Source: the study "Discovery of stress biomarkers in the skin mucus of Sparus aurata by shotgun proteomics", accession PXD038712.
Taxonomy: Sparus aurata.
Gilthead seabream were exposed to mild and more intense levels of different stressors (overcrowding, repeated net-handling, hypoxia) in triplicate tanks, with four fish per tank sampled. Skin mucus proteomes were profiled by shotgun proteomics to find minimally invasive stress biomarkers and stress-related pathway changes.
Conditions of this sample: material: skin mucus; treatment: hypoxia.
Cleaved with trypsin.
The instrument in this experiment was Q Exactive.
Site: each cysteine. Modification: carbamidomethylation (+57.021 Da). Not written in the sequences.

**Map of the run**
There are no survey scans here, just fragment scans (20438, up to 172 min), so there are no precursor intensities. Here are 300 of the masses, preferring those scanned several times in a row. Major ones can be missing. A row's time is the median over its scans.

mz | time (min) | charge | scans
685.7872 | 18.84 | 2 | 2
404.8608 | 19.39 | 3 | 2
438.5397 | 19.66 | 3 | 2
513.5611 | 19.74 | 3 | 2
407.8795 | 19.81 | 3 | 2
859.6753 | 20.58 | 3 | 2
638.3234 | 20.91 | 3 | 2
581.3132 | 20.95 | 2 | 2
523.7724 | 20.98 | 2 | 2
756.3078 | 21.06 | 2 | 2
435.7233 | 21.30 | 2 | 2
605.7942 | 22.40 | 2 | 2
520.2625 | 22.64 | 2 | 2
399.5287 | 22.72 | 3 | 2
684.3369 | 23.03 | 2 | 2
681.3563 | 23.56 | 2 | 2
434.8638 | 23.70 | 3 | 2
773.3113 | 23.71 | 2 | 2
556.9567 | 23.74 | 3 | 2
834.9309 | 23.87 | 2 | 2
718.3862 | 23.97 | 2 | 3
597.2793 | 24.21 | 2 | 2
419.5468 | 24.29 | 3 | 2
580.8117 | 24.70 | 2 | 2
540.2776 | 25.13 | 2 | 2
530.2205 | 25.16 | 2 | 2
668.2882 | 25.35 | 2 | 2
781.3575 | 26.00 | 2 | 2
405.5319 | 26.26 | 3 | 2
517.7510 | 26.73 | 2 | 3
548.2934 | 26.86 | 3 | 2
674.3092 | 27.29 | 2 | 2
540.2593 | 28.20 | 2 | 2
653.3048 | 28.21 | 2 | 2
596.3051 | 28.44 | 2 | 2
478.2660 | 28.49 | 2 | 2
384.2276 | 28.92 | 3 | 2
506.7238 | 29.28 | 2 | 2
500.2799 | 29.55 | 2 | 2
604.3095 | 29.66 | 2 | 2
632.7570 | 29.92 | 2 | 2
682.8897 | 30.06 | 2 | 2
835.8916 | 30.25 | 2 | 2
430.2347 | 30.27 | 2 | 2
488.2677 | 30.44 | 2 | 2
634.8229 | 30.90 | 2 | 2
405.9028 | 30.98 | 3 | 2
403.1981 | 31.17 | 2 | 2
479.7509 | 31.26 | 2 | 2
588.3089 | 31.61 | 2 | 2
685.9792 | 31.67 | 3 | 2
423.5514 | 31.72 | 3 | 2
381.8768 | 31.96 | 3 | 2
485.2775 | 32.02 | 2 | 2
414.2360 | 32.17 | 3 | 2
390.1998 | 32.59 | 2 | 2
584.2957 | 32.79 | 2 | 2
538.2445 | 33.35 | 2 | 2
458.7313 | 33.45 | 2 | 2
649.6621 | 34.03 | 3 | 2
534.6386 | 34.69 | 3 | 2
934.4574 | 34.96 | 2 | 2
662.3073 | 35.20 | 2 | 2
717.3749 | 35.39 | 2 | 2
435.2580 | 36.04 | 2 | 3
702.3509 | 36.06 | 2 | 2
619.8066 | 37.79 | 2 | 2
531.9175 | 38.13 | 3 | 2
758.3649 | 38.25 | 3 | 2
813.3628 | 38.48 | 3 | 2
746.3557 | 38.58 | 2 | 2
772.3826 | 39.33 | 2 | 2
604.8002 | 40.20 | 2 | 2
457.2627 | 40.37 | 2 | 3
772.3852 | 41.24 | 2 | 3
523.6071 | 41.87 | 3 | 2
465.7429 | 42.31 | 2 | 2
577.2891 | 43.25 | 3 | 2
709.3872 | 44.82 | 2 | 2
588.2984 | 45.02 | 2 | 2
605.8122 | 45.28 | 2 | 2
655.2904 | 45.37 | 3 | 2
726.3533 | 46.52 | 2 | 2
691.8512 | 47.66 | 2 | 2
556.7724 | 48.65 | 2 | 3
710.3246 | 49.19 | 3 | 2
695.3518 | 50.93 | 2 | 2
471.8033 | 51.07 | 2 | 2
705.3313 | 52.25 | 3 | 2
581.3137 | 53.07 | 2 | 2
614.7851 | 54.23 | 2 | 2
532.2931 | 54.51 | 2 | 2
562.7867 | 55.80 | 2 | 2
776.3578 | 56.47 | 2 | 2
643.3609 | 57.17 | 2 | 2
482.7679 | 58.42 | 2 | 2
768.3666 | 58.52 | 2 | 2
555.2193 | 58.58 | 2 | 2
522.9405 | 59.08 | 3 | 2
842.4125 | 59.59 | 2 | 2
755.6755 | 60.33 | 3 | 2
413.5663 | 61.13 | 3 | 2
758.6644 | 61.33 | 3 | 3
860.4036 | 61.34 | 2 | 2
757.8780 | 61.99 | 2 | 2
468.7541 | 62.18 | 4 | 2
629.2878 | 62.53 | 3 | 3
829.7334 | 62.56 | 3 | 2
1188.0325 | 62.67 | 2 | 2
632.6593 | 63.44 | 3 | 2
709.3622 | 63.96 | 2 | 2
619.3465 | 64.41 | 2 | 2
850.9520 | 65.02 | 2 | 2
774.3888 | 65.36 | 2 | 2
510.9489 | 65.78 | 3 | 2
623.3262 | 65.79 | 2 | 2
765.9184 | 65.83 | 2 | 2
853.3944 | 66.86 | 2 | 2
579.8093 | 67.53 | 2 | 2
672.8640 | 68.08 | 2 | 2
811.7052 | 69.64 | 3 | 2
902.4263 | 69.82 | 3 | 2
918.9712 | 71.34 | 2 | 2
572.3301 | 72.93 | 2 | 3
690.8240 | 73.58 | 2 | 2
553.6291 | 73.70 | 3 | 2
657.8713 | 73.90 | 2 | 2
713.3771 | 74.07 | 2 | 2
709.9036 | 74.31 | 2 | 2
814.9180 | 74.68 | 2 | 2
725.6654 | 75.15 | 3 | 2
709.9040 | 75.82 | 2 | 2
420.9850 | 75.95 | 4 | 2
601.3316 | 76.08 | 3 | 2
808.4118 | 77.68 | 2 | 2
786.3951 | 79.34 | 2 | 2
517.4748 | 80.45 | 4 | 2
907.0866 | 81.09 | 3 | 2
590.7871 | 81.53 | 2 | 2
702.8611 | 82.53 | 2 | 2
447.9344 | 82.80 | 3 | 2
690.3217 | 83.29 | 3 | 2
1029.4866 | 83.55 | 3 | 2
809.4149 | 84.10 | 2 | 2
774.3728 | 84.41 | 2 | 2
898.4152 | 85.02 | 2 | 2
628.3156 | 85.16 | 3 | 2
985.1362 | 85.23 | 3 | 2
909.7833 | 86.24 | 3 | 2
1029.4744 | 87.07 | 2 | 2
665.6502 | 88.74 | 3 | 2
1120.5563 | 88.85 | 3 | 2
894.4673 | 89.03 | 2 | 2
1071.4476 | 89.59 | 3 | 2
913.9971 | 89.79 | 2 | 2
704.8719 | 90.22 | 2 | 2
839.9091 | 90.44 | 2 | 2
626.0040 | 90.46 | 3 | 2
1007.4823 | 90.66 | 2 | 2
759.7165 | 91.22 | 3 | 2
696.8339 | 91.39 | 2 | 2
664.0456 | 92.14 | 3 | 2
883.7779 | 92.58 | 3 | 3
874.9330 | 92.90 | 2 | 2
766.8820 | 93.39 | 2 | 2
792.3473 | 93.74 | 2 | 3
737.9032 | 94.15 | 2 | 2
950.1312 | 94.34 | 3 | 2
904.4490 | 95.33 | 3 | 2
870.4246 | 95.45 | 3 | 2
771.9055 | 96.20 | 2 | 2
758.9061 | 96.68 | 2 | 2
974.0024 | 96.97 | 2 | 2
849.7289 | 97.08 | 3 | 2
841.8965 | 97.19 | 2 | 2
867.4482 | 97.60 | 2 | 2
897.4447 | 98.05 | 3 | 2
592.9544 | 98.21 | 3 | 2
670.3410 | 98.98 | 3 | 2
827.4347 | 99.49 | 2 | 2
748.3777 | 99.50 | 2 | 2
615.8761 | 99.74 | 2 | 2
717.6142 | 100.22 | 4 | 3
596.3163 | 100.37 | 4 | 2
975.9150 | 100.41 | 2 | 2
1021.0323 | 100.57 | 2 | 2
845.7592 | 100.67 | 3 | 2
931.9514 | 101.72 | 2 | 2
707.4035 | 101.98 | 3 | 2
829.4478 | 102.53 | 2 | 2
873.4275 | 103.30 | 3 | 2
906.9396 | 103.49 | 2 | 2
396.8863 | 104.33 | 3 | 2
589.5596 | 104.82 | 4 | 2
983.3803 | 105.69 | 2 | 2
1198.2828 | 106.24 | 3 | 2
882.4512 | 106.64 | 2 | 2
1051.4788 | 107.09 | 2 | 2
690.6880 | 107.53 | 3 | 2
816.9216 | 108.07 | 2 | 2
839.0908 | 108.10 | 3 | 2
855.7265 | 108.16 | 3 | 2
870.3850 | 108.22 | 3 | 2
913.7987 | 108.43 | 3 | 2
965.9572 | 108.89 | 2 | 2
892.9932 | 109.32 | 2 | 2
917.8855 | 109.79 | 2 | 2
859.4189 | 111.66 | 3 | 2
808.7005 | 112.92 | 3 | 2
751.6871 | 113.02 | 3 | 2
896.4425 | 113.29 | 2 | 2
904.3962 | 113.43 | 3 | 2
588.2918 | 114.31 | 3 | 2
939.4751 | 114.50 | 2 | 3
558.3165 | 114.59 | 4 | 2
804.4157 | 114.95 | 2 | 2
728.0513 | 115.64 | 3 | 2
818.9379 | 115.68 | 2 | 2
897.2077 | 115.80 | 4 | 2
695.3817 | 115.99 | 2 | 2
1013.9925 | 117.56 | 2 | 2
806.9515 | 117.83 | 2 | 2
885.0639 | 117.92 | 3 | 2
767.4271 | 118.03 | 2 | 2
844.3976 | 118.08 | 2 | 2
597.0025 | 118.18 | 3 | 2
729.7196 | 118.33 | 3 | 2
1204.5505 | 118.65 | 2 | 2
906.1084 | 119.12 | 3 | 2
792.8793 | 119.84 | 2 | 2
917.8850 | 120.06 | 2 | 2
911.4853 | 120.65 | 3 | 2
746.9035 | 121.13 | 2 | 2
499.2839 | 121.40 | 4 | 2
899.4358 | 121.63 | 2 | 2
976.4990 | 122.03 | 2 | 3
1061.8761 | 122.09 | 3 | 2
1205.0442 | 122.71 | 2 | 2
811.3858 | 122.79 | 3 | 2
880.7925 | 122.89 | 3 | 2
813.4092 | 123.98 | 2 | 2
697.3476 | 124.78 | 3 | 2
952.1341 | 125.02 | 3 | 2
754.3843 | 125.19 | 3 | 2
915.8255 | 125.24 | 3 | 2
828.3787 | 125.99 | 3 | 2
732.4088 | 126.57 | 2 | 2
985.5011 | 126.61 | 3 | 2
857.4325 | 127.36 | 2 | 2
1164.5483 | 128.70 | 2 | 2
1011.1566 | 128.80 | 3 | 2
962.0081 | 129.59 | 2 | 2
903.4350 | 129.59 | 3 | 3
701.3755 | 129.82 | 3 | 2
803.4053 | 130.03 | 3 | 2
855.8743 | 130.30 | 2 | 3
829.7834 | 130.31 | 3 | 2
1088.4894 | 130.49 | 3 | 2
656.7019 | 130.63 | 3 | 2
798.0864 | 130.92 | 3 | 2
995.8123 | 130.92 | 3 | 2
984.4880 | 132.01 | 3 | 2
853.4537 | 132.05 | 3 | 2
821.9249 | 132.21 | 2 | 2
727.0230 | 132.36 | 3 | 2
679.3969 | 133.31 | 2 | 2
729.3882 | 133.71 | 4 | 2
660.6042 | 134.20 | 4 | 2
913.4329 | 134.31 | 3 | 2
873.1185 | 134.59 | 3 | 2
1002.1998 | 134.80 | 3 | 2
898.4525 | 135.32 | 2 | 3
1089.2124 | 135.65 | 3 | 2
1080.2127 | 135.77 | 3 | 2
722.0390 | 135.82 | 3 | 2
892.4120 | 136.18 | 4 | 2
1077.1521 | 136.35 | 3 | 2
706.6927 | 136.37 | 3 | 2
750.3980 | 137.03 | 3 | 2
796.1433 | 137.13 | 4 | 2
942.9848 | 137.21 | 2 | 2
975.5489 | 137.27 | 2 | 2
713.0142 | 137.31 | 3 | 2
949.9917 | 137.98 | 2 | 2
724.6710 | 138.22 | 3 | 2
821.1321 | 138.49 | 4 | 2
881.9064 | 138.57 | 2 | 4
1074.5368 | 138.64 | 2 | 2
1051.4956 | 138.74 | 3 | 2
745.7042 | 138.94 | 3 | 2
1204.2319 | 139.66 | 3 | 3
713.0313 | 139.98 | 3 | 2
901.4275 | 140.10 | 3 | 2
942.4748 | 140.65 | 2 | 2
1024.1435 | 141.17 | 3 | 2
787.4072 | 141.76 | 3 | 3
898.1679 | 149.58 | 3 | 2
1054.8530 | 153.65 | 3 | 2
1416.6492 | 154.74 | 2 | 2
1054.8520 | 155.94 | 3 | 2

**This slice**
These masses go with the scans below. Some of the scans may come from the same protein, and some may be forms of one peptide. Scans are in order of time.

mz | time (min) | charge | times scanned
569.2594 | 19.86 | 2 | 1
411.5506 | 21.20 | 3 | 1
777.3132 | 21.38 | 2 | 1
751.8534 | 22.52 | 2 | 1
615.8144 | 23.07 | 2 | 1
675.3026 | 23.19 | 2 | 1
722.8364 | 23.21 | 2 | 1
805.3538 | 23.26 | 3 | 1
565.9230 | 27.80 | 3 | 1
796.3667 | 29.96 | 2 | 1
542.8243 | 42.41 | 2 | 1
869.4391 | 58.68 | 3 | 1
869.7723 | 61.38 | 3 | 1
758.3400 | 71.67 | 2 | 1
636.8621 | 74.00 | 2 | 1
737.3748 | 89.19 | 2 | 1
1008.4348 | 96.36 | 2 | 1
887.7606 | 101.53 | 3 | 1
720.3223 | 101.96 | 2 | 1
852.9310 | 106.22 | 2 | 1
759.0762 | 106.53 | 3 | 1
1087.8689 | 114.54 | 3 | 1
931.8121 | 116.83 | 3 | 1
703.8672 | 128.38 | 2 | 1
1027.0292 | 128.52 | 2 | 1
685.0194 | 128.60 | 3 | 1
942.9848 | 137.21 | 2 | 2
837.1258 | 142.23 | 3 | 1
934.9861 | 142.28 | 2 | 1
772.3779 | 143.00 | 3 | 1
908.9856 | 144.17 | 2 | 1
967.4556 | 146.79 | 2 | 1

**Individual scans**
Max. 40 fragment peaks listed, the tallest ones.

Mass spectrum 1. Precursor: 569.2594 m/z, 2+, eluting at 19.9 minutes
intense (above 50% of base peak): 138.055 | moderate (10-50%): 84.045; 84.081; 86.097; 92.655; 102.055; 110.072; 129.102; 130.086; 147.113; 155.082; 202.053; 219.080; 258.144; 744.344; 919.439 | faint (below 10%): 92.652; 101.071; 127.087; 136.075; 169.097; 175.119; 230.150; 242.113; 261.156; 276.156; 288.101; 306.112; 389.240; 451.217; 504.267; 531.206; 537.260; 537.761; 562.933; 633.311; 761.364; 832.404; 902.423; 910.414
Best hit: AM[Oxidation]SAQEDLEK [near certain]
Protein: a variant or close relative of Moesin a (MSN, A0A671WQX7)
Labelled peaks: 84.05 imm. E-H2O; 84.08 imm. K-NH3; 86.10 imm. L/I; 101.07 imm. Q; 102.06 imm. E; 129.10 y1-H2O; 130.09 y1-NH3; 147.11 y1; 155.08 b2-CH4SO; 219.08 b2; 242.11 b3-CH4SO; 258.14 y2-H2O; 276.16 y2; 288.10 b3-H2O; 306.11 b3; 389.24 y3; 451.22 y8-H2O 2+; 504.27 y4; 537.26 prec-CH4SO 2+; 537.76 prec-CH4SO 2+ M+1; 633.31 y5; 744.34 y6-NH3; 761.36 y6; 832.40 y7; 919.44 y8

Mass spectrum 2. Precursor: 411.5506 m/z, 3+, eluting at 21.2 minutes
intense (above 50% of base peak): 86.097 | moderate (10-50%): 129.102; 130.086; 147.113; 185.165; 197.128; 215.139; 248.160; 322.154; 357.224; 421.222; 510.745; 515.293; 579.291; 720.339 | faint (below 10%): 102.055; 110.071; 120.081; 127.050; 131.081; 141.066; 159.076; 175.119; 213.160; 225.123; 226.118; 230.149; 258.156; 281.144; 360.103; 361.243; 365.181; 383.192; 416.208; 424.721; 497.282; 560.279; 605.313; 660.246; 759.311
Best hit: IVGDKDEDITK [near certain]
Protein: Crystallin beta-gamma domain containing 1a (crybg1a, A0A671W128)
Labelled peaks: 86.10 imm. L/I; 102.06 imm. E; 129.10 y1-H2O; 130.09 y1-NH3; 147.11 y1; 185.17 a2; 197.13 int(IT-H2O); 213.16 b2; 215.14 int(IT); 230.15 y2-H2O; 248.16 y2; 360.10 int(DED); 361.24 y3; 416.21 y7-NH3 2+; 424.72 y7 2+; 510.75 y9 2+; 560.28 y10 2+; 605.31 y5; 720.34 y6

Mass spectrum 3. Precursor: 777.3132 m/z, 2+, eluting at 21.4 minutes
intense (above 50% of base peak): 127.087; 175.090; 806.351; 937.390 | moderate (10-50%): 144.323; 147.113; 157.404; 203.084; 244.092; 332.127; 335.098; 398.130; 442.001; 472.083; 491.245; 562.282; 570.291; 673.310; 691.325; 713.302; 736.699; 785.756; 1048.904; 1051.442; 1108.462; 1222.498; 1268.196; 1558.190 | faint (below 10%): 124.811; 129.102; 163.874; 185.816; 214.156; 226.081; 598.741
Best hit: AMENGNMDEASQEK [near certain]
Protein: Oxysterol-binding protein (OSBPL2, A0A671TZI1)
Labelled peaks: 129.10 y1-H2O; 147.11 y1; 175.09 a2; 203.08 b2; 226.08 int(EN-H2O); 244.09 int(EN); 332.13 b3; 491.25 y4; 562.28 y5; 673.31 y6-H2O; 691.33 y6; 806.35 y7; 937.39 y8; 1051.44 y9; 1108.46 y10; 1222.50 y11

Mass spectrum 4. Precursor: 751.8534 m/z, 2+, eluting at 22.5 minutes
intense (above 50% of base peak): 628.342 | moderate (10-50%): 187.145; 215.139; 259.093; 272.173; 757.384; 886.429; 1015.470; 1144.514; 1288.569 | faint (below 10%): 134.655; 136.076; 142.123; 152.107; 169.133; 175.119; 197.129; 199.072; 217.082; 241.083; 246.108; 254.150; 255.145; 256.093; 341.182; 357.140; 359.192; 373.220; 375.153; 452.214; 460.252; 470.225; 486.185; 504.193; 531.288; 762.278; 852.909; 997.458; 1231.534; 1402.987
Best hit: LTGSEEEEPASTPR [near certain]
Protein: Nucleoporin 160 (NUP160, A0A671XY80)
Labelled peaks: 175.12 y1; 187.15 a2; 197.13 b2-H2O; 199.07 int(SE-H2O); 215.14 b2; 217.08 int(SE); 241.08 int(EE-H2O); 246.11 int(TGS); 254.15 b3-H2O; 255.15 y2-NH3; 259.09 int(EE); 272.17 y2; 341.18 b4-H2O; 359.19 b4; 373.22 y3; 375.15 int(TGSE); 460.25 y4; 470.23 b5-H2O; 531.29 y5; 628.34 y6; 757.38 y7; 886.43 y8; 997.46 y9-H2O; 1015.47 y9; 1144.51 y10; 1231.53 b12; 1288.57 y12

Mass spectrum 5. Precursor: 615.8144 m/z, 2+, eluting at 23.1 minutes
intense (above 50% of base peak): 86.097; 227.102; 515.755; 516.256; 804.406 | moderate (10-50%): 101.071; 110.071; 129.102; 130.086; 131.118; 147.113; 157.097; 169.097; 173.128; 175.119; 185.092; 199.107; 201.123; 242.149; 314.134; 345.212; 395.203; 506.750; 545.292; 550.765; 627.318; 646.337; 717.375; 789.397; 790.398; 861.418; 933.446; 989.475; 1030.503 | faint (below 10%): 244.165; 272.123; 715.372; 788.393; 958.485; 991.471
Best hit: IQQSFSEVHR [likely] / VTPLGVDDTADK [long shot]
Different peptides fit this precursor.
Protein: Protein FAM111A-like (LOC115589220, A0A671UJ99), if the peptide is right
Labelled peaks for the leading candidate: 86.10 imm. L/I; 101.07 imm. Q; 110.07 imm. H; 175.12 y1; 242.15 b2; 627.32 y5; 861.42 y7; 989.48 y8

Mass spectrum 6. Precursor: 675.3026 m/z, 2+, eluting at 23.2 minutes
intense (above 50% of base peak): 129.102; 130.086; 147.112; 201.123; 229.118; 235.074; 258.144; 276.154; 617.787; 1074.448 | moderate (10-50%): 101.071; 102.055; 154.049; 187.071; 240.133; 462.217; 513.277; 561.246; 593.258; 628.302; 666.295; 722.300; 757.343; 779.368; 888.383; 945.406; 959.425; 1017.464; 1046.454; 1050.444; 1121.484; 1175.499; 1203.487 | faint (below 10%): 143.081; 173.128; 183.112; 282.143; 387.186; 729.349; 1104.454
Best hit: DLAGRDEMGEEK [near certain]
Protein: Myosin-9 (MYH9, A0A671YF98)
Labelled peaks: 102.06 imm. E; 129.10 y1-H2O; 130.09 y1-NH3; 147.11 y1; 187.07 int(GE); 201.12 a2; 229.12 b2; 258.14 y2-H2O; 276.15 y2; 282.14 b3-H2O; 387.19 y3-H2O; 462.22 y4; 513.28 b5; 561.25 y10 2+; 593.26 y5; 617.79 y11 2+; 628.30 b6; 666.30 prec-H2O 2+; 722.30 y6; 729.35 a7; 757.34 b7; 888.38 b8; 945.41 b9; 1046.45 a10; 1050.44 y9; 1074.45 b10; 1104.45 y10-NH3; 1121.48 y10; 1175.50 a11; 1203.49 b11

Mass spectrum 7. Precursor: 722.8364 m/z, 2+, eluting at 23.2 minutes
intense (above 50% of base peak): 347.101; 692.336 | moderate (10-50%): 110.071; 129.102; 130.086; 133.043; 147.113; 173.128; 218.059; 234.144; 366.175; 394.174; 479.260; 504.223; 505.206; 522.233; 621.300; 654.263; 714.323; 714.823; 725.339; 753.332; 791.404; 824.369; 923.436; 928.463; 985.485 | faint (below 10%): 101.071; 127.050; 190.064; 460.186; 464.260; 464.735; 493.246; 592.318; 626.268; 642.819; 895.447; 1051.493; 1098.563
Best hit: CGEIGHVAVQCSK [near certain]
Protein: CCHC-type zinc finger, nucleic acid binding protein a (ZCCHC13, A0A671VZK3)
Labelled peaks: 101.07 imm. Q; 110.07 imm. H; 129.10 y1-H2O; 130.09 y1-NH3; 133.04 a1; 147.11 y1; 190.06 a2; 218.06 b2; 234.14 y2; 347.10 b3; 394.17 y3; 460.19 b4; 464.74 y8 2+; 493.25 y9 2+; 504.22 y4-H2O; 505.21 y4-NH3; 522.23 y4; 621.30 y5; 626.27 a6; 642.82 y12 2+; 654.26 b6; 692.34 y6; 714.32 prec-NH3 2+; 714.82 prec-NH3 2+ M+1; 725.34 a7; 753.33 b7; 791.40 y7; 824.37 b8; 895.45 a9; 923.44 b9; 928.46 y8; 985.49 y9; 1051.49 b10; 1098.56 y10

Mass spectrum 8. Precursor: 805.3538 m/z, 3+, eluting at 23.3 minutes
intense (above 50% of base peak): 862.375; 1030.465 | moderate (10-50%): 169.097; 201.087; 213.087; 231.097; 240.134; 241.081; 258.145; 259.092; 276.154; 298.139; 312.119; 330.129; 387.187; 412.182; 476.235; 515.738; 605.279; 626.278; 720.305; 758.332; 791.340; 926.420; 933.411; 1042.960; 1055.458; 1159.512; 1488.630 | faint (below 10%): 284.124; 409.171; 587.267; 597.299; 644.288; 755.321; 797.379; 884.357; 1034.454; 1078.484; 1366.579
Best hit: no confident match

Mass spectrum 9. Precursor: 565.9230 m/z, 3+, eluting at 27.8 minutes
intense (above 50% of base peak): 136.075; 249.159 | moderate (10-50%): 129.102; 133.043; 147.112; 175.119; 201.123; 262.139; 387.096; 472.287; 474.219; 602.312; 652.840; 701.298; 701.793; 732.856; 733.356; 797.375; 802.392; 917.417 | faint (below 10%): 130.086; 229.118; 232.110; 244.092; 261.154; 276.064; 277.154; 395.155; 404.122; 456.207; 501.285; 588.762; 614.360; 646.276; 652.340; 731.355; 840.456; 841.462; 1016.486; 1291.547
Best hit: YIQDCVDAEKPDDK [near certain]
Protein: Plakophilin 1b (PKP1, A0A671YUV4)
Labelled peaks: 129.10 y1-H2O; 130.09 y1-NH3; 133.04 imm. C(cam); 136.08 imm. Y; 147.11 y1; 244.09 int(QD); 249.16 a2; 262.14 y2; 276.06 int(DC); 277.15 b2; 404.12 int(QDC); 456.21 y4-H2O; 474.22 y4; 588.76 y10 2+; 602.31 y5; 646.28 y11 2+; 701.30 y12-H2O 2+; 701.79 y12-NH3 2+; 731.36 y6; 802.39 y7; 917.42 y8; 1016.49 y9; 1291.55 y11

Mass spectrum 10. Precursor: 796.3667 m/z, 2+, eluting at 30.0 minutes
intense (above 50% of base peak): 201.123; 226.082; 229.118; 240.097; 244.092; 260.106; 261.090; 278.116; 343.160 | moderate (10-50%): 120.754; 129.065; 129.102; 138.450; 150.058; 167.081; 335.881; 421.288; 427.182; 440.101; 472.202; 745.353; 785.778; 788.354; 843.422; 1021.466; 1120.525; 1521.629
Best hit: VENEVTKQEEQQM [near certain]
Protein: Crystallin beta-gamma domain containing 1a (crybg1a, A0A671W128)
Labelled peaks: 150.06 y1; 201.12 a2; 226.08 int(EN-H2O); 229.12 b2; 244.09 int(EN); 260.11 y2-H2O; 261.09 y2-NH3; 278.12 y2; 343.16 b3; 472.20 b4; 1021.47 y8; 1120.53 y9

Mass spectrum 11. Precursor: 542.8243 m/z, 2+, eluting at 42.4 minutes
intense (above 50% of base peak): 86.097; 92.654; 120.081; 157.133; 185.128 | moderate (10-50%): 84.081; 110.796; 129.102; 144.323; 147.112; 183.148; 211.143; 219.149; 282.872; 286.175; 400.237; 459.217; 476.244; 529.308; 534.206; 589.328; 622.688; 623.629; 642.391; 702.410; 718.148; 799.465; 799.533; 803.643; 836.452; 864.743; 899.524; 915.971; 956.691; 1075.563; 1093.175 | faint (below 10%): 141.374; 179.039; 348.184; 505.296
Best hit: AITPLIQSNK [near certain]
Protein: Plakophilin 1b (PKP1, A0A671YUV4)
Labelled peaks: 84.08 imm. K-NH3; 86.10 imm. L/I; 129.10 y1-H2O; 147.11 y1; 157.13 a2; 183.15 int(PL-CO); 185.13 b2; 211.14 int(PL); 286.18 b3; 348.18 y3; 400.24 y7 2+; 459.22 y4-NH3; 476.24 y4; 589.33 y5; 702.41 y6; 799.47 y7

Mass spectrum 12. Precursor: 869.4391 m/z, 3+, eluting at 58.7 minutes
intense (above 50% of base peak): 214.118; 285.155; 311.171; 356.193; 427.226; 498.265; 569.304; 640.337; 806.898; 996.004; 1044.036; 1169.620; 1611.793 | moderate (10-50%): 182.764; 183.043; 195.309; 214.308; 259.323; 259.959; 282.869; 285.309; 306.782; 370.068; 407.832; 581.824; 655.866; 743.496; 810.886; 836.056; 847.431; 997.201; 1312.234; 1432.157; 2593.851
Best hit: AAAAAAAAAAAAAAPSEEPEVNGSKPVSR [very likely]
Protein: Kinectin 1 (KTN1, A0A671USY5)
Labelled peaks: 214.12 b3; 285.16 b4; 311.17 int(AAAP); 356.19 b5; 427.23 b6; 498.27 b7; 569.30 b8; 640.34 b9; 1169.62 y11; 1611.79 y15

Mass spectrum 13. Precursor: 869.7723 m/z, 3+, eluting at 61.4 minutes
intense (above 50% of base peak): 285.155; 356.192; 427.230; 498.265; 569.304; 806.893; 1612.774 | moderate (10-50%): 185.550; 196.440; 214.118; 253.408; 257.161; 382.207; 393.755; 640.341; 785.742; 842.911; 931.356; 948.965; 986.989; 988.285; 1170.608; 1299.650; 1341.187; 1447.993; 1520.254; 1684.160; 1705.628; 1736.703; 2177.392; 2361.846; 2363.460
Relative to scan 12, this peptide measures about 1.00 Da heavier. The peaks in common include scan 12's b3, b4, b5, b6, b7, b8 and b9. Shifted by that mass: that scan's y11 to 1170.61, y15 to 1612.77.
Best hit: AAAAAAAAAAAAAAPSEEPEVN[Deamidated]GSKPVSR [likely]
Protein: Kinectin 1 (KTN1, A0A671USY5), if the peptide is right
Labelled peaks: 214.12 b3; 257.16 a4; 285.16 b4; 356.19 b5; 427.23 b6; 498.27 b7; 569.30 b8; 640.34 b9; 806.89 y15 2+; 948.97 y19 2+; 1170.61 y11; 1299.65 y12; 1612.77 y15

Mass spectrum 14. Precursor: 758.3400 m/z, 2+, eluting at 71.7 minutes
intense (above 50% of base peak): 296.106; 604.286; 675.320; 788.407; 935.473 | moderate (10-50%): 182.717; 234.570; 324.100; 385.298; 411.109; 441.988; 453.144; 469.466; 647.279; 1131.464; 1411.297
Best hit: CYEQFLAPTCAR [near certain]
Protein: PDZ and LIM domain 5b (PDLIM5, A0A671XU18)
Labelled peaks: 296.11 a2; 324.10 b2; 453.14 b3; 604.29 y5; 675.32 y6; 788.41 y7; 935.47 y8

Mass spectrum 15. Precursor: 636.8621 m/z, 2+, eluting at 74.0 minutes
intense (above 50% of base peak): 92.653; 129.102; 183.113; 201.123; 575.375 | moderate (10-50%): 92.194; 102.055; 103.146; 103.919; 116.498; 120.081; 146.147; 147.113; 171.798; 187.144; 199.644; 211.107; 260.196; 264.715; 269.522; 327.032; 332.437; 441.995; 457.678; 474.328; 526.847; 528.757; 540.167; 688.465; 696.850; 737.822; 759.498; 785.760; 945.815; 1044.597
Best hit: EVNGNALTLTLK [near certain]
Protein: Cellular retinoic acid-binding protein 1 (H-FABP, M9P0N9)
Labelled peaks: 102.06 a1; 129.10 y1-H2O; 147.11 y1; 201.12 a2; 211.11 b2-H2O; 260.20 y2; 474.33 y4; 575.38 y5; 688.47 y6; 759.50 y7; 1044.60 y10

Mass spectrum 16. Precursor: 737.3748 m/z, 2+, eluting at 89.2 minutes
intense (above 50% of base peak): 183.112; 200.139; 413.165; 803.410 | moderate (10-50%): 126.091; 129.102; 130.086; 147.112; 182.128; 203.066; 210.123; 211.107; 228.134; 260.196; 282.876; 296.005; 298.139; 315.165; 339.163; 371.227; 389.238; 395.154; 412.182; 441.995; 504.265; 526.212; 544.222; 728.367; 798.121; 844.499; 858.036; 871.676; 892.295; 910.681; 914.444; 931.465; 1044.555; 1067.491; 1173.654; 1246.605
Best hit: QVSDLQGELDELK [near certain]
Protein: Kinectin 1 (KTN1, A0A671USY5)
Labelled peaks: 129.10 y1-H2O; 130.09 y1-NH3; 147.11 y1; 200.14 a2; 203.07 int(SD); 210.12 b2-H2O; 211.11 b2-NH3; 228.13 b2; 260.20 y2; 298.14 b3-NH3; 315.17 b3; 371.23 y3-H2O; 389.24 y3; 412.18 b4-H2O; 413.17 b4-NH3; 504.27 y4; 803.41 y7; 914.44 y8-NH3; 931.47 y8; 1044.56 y9; 1067.49 b10-H2O; 1246.61 y11

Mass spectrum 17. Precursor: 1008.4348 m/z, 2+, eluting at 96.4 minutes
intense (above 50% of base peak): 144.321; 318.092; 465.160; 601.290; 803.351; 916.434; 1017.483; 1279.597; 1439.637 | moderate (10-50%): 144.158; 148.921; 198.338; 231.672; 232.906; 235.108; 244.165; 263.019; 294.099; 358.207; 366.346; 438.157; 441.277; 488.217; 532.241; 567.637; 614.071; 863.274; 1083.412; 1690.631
Best hit: FSDDLCNFTLSDNENPK [near certain]
Protein: Protein FAM111A-like (LOC115589220, A0A671UJ99)
Labelled peaks: 235.11 b2; 244.17 y2; 318.09 int(SDD); 358.21 y3; 465.16 b4; 601.29 y5; 803.35 y7; 916.43 y8; 1017.48 y9; 1083.41 b9-NH3

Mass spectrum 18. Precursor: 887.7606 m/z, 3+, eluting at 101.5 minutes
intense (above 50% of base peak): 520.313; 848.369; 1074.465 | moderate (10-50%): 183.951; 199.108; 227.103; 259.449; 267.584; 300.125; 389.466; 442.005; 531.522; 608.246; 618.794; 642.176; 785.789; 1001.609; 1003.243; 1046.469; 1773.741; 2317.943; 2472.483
Best hit: YCRPEAAPEPEMGGDPTAIVPYLK [toss-up]
Protein: a variant or close relative of Signal transducer and activator of transcription (STAT3, A0A671XUB0), if the peptide is right
Labelled peaks: 520.31 y4; 848.37 b7; 1001.61 y9; 1046.47 a9; 1074.47 b9

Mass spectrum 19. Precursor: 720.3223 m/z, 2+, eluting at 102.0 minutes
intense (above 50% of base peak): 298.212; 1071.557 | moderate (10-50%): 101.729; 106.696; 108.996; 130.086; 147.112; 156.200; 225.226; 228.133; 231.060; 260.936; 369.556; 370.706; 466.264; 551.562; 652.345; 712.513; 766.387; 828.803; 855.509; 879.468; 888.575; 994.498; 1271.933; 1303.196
Best hit: DDNTDINWTAFK [near certain]
Protein: Coactosin-like protein (COTL1, A0A671UQZ4)
Labelled peaks: 130.09 y1-NH3; 147.11 y1; 231.06 b2; 466.26 y4; 652.35 y5; 766.39 y6; 879.47 y7; 994.50 y8

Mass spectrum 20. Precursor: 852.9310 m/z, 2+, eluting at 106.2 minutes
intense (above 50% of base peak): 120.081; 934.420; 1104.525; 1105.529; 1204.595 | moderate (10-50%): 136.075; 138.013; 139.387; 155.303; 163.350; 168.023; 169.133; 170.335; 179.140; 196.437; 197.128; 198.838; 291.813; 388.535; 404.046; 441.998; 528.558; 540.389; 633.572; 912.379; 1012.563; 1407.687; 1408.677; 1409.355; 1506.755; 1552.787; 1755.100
Best hit: TPVGFVGLGNMGTPMAR [very likely]
Protein: 3-hydroxyisobutyrate dehydrogenase (hibadha, A0A671Y5D6)
Labelled peaks: 120.08 imm. F; 934.42 y9; 1104.53 y11; 1105.53 y11 M+1; 1407.69 y14; 1506.76 y15

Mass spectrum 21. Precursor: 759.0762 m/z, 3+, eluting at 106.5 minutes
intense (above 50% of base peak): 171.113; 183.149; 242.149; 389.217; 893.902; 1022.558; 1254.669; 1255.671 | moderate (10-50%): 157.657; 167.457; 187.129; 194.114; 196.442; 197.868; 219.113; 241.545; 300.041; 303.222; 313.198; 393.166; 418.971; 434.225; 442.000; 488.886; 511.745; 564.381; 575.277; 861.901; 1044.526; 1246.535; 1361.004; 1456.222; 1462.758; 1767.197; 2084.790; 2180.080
Best hit: unidentified

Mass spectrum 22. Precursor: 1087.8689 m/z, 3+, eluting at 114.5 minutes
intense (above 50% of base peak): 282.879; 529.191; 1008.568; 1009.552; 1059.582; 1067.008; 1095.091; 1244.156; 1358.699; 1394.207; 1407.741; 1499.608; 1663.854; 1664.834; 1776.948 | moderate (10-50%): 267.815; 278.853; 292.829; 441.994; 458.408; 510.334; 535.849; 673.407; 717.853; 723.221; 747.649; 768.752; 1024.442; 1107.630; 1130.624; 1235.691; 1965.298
Best hit: TGSDNADNGGNAAVLQLQQGDQVYVRMLAQK [very likely]
Protein: Complement C1q-like protein 4 (LOC115589661, A0A671VX03)
Labelled peaks: 529.19 b6-NH3; 1008.57 y8; 1009.55 y17 2+; 1107.63 y9; 1235.69 y10; 1244.16 y23 2+; 1358.70 y25 2+; 1394.21 y26 2+; 1407.74 y12; 1663.85 y14; 1776.95 y15

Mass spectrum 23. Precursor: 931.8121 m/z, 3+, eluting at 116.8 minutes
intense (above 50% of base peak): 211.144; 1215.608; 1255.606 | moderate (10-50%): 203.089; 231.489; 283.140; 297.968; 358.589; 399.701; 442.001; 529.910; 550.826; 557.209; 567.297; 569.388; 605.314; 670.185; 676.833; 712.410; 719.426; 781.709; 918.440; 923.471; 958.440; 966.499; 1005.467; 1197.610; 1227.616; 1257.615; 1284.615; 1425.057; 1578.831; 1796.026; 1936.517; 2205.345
Best hit: LAQDNRMESPIPILPLSTPDVETEK [very likely]
Protein: Septin (SEPTIN5, A0A671TJT1)
Labelled peaks: 605.31 y5; 676.83 b12 2+; 918.44 y8; 958.44 b8; 1005.47 y9; 1215.61 y11; 1227.62 a11; 1255.61 b11; 1578.83 b14

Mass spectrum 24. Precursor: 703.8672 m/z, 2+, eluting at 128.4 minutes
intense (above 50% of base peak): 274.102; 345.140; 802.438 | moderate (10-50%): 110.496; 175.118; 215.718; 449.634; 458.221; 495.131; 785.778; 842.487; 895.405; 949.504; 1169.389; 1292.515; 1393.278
Best hit: [Acetyl]-SSGALFPSLVSGSR [very likely]
Protein: ADRM1 26S proteasome ubiquitin receptor (ADRM1, A0A671Z1G5)
Labelled peaks: 175.12 y1; 274.10 b3; 345.14 b4; 458.22 b5; 802.44 y8; 949.50 y9

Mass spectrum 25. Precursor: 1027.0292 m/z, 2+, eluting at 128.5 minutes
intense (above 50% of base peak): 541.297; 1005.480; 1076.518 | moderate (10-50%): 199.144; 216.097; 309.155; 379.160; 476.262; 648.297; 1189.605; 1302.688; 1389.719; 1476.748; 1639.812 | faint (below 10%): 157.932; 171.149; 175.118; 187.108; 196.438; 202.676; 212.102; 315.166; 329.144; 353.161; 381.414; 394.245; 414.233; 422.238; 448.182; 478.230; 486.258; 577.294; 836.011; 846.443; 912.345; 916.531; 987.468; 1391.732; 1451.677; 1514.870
Best hit: VVSQYSSLLAPMSVDAVMR [near certain]
Protein: T-complex protein 1 subunit delta (CCT4, A0A671TEU4)
Labelled peaks: 171.15 a2; 175.12 y1; 187.11 int(VS); 199.14 b2; 216.10 int(SQ); 315.17 int(VSQ); 379.16 int(SQY); 414.23 b4; 476.26 y4; 478.23 int(VSQY); 577.29 b5; 987.47 y9-H2O; 1005.48 y9; 1076.52 y10; 1189.61 y11; 1302.69 y12; 1389.72 y13; 1476.75 y14; 1639.81 y15

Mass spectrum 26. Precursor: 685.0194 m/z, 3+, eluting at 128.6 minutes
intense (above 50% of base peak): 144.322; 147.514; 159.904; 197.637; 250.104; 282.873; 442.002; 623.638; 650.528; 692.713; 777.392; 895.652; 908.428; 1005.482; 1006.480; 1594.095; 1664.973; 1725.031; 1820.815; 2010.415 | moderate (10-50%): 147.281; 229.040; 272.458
Best hit: VVSQYSSLLAPMSVDAVMR [toss-up]
Protein: T-complex protein 1 subunit delta (CCT4, A0A671TEU4), if the peptide is right
Labelled peaks: 777.39 y7; 908.43 y8; 1005.48 y9; 1006.48 y9 M+1

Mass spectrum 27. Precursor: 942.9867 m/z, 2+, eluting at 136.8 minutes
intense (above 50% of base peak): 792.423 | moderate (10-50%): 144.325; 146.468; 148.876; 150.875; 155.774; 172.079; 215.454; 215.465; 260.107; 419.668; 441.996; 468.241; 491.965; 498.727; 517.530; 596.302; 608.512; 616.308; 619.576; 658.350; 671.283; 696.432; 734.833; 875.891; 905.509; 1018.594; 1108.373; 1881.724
Best hit: LAMQEFM[Oxidation]ILPVGASSFK [toss-up] / LAM[Oxidation]QEFMILPVGASSFK [toss-up]
The peaks do not settle the modification site.
Protein: phosphopyruvate hydratase (ENO1, A0A671TRG5)
Labelled peaks for the leading candidate: 468.24 y4; 596.30 y6; 792.42 y8; 905.51 y9; 1018.59 y10

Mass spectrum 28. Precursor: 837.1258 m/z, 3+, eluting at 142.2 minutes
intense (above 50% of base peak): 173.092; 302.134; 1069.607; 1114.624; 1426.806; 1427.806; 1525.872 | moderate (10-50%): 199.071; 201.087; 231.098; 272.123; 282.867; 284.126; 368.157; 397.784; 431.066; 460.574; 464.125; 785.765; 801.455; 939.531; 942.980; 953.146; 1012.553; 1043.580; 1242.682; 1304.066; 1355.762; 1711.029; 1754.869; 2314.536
Best hit: TAEALEQQLVALQAEIEQLRQK [very likely]
Protein: Kinectin 1 (KTN1, A0A671USY5)
Labelled peaks: 173.09 b2; 201.09 int(AE); 272.12 int(AEA); 284.13 b3-H2O; 302.13 b3; 801.46 y6; 939.53 y16-NH3 2+; 1012.55 y17 2+; 1043.58 y8; 1114.62 y9; 1242.68 y10; 1355.76 y11; 1426.81 y12; 1427.81 y12 M+1; 1525.87 y13

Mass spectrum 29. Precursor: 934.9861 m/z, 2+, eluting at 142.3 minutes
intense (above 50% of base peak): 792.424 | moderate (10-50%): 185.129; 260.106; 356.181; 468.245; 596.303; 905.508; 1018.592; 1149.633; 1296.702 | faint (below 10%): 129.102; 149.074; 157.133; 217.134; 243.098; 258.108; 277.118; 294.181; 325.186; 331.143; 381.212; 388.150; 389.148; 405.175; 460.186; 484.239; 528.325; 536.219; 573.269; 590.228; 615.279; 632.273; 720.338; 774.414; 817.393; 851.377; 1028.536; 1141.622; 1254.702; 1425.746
Best hit: LAMQEFMILPVGASSFK [near certain]
Protein: phosphopyruvate hydratase (ENO1, A0A671TRG5)
Labelled peaks: 129.10 y1-H2O; 157.13 a2; 185.13 b2; 258.11 int(QE); 260.11 int(MQ); 277.12 int(EF); 294.18 y2; 325.19 int(PVGA); 331.14 int(AMQ); 381.21 y3; 389.15 int(MQE); 405.18 int(QEF); 460.19 int(AMQE); 468.25 y4; 536.22 int(MQEF); 573.27 b5; 596.30 y6; 720.34 b6; 774.41 y8-H2O; 792.42 y8; 851.38 b7; 905.51 y9; 1018.59 y10; 1149.63 y11; 1296.70 y12; 1425.75 y13

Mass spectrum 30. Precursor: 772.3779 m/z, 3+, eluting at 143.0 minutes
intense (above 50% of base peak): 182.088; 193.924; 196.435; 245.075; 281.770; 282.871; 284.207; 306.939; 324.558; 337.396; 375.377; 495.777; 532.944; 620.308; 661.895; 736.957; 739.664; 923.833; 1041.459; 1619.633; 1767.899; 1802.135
Best hit: GPARGDGIDSDIIDEAIYYFK [toss-up]
Protein: Actin-related protein 2/3 complex subunit 3 (ARPC3, A0A671XAU3), if the peptide is right
Labelled peaks: 620.31 y4; 1041.46 b11

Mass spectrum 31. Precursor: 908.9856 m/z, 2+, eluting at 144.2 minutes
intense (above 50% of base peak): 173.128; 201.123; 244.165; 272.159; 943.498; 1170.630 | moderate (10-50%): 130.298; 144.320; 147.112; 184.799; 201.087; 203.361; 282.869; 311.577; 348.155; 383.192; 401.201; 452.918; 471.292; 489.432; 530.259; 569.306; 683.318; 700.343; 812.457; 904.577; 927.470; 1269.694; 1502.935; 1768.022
Best hit: SLAEFVNIMNNLNLPK [near certain]
Protein: Persulfide dioxygenase ETHE1, mitochondrial (ETHE1, A0A671Y3J4)
Labelled peaks: 147.11 y1; 173.13 a2; 201.09 int(AE); 201.12 b2; 244.17 y2; 272.16 b3; 348.16 int(AEF); 383.19 b4-H2O; 401.20 b4; 471.29 y4; 530.26 b5-H2O; 812.46 y7; 943.50 y8; 1170.63 y10; 1269.69 y11

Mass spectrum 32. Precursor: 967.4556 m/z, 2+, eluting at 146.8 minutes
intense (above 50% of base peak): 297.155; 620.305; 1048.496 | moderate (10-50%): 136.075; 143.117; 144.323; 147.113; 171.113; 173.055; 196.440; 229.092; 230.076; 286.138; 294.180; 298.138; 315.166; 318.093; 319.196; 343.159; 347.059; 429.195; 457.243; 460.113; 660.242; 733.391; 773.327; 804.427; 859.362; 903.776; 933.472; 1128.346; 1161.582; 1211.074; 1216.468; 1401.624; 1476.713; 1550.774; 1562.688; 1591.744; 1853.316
Best hit: GDGIDSDIIDEAIYYFK [near certain]
Protein: Actin-related protein 2/3 complex subunit 3 (ARPC3, A0A671XAU3)
Labelled peaks: 136.08 imm. Y; 143.12 int(GI-CO); 147.11 y1; 171.11 int(GI); 173.06 b2; 230.08 b3; 286.14 int(DGI); 294.18 y2; 315.17 a4; 318.09 int(DSD); 343.16 b4; 429.20 int(IDEA); 457.24 y3; 620.31 y4; 660.24 b7; 733.39 y5; 773.33 b8; 804.43 y6; 933.47 y7; 1048.50 y8; 1161.58 y9; 1476.71 y12; 1591.74 y13

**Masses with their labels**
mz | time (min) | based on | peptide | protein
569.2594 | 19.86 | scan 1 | AM[Oxidation]SAQEDLEK | a variant or close relative of MSN
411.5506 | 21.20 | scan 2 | IVGDKDEDITK | crybg1a
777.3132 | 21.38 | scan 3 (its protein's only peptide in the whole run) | AMENGNMDEASQEK | OSBPL2 (rests on one peptide)
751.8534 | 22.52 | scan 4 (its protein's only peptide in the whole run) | LTGSEEEEPASTPR | NUP160 (rests on one peptide)
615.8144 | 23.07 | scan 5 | IQQSFSEVHR (uncertain) | Protein FAM111A-like (A0A671UJ99), if the peptide is right
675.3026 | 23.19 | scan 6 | DLAGRDEMGEEK | MYH9
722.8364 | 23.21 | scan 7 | CGEIGHVAVQCSK | ZCCHC13
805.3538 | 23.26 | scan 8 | no label | -
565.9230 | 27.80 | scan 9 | YIQDCVDAEKPDDK | PKP1
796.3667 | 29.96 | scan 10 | VENEVTKQEEQQM | crybg1a
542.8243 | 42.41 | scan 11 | AITPLIQSNK | PKP1
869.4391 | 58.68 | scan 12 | AAAAAAAAAAAAAAPSEEPEVNGSKPVSR | KTN1
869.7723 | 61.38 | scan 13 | AAAAAAAAAAAAAAPSEEPEVN[Deamidated]GSKPVSR (uncertain) | KTN1, if the peptide is right
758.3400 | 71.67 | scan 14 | CYEQFLAPTCAR | PDLIM5
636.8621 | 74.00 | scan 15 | EVNGNALTLTLK | H-FABP
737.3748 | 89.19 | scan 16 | QVSDLQGELDELK | KTN1
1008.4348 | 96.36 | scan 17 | FSDDLCNFTLSDNENPK | Protein FAM111A-like (A0A671UJ99)
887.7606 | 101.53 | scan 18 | YCRPEAAPEPEMGGDPTAIVPYLK (uncertain) | a variant or close relative of STAT3, if the peptide is right
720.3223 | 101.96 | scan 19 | DDNTDINWTAFK | COTL1
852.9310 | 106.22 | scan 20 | TPVGFVGLGNMGTPMAR | hibadha
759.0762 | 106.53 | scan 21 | no label | -
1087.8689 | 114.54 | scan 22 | TGSDNADNGGNAAVLQLQQGDQVYVRMLAQK | Complement C1q-like protein 4 (A0A671VX03)
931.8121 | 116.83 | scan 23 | LAQDNRMESPIPILPLSTPDVETEK | SEPTIN5
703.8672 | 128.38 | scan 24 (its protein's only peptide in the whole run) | [Acetyl]-SSGALFPSLVSGSR | ADRM1 (rests on one peptide)
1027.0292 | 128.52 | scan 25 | VVSQYSSLLAPMSVDAVMR | CCT4
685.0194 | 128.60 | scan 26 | VVSQYSSLLAPMSVDAVMR (uncertain) | CCT4, if the peptide is right
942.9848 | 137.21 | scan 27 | LAMQEFM[Oxidation]ILPVGASSFK (site uncertain) | ENO1
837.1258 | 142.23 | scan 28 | TAEALEQQLVALQAEIEQLRQK | KTN1
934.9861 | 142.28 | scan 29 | LAMQEFMILPVGASSFK | ENO1
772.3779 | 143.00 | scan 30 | GPARGDGIDSDIIDEAIYYFK (uncertain) | ARPC3, if the peptide is right
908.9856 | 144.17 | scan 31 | SLAEFVNIMNNLNLPK | ETHE1
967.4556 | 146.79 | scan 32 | GDGIDSDIIDEAIYYFK | ARPC3

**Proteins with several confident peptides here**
- Scans 2 and 10: 2 peptides of Crystallin beta-gamma domain containing 1a (crybg1a, A0A671W128). These scans cover residues 370-382 and 596-606 of its 2667 residues.
- Scans 9 and 11: 2 peptides of Plakophilin 1b (PKP1, A0A671YUV4). These scans cover residues 459-472 and 606-615 of its 754 residues.
- Scans 12, 16 and 28: 3 peptides of Kinectin 1 (KTN1, A0A671USY5). These scans cover residues 147-175, 821-842 and 914-926 of its 1242 residues. Scan 13 may belong here too.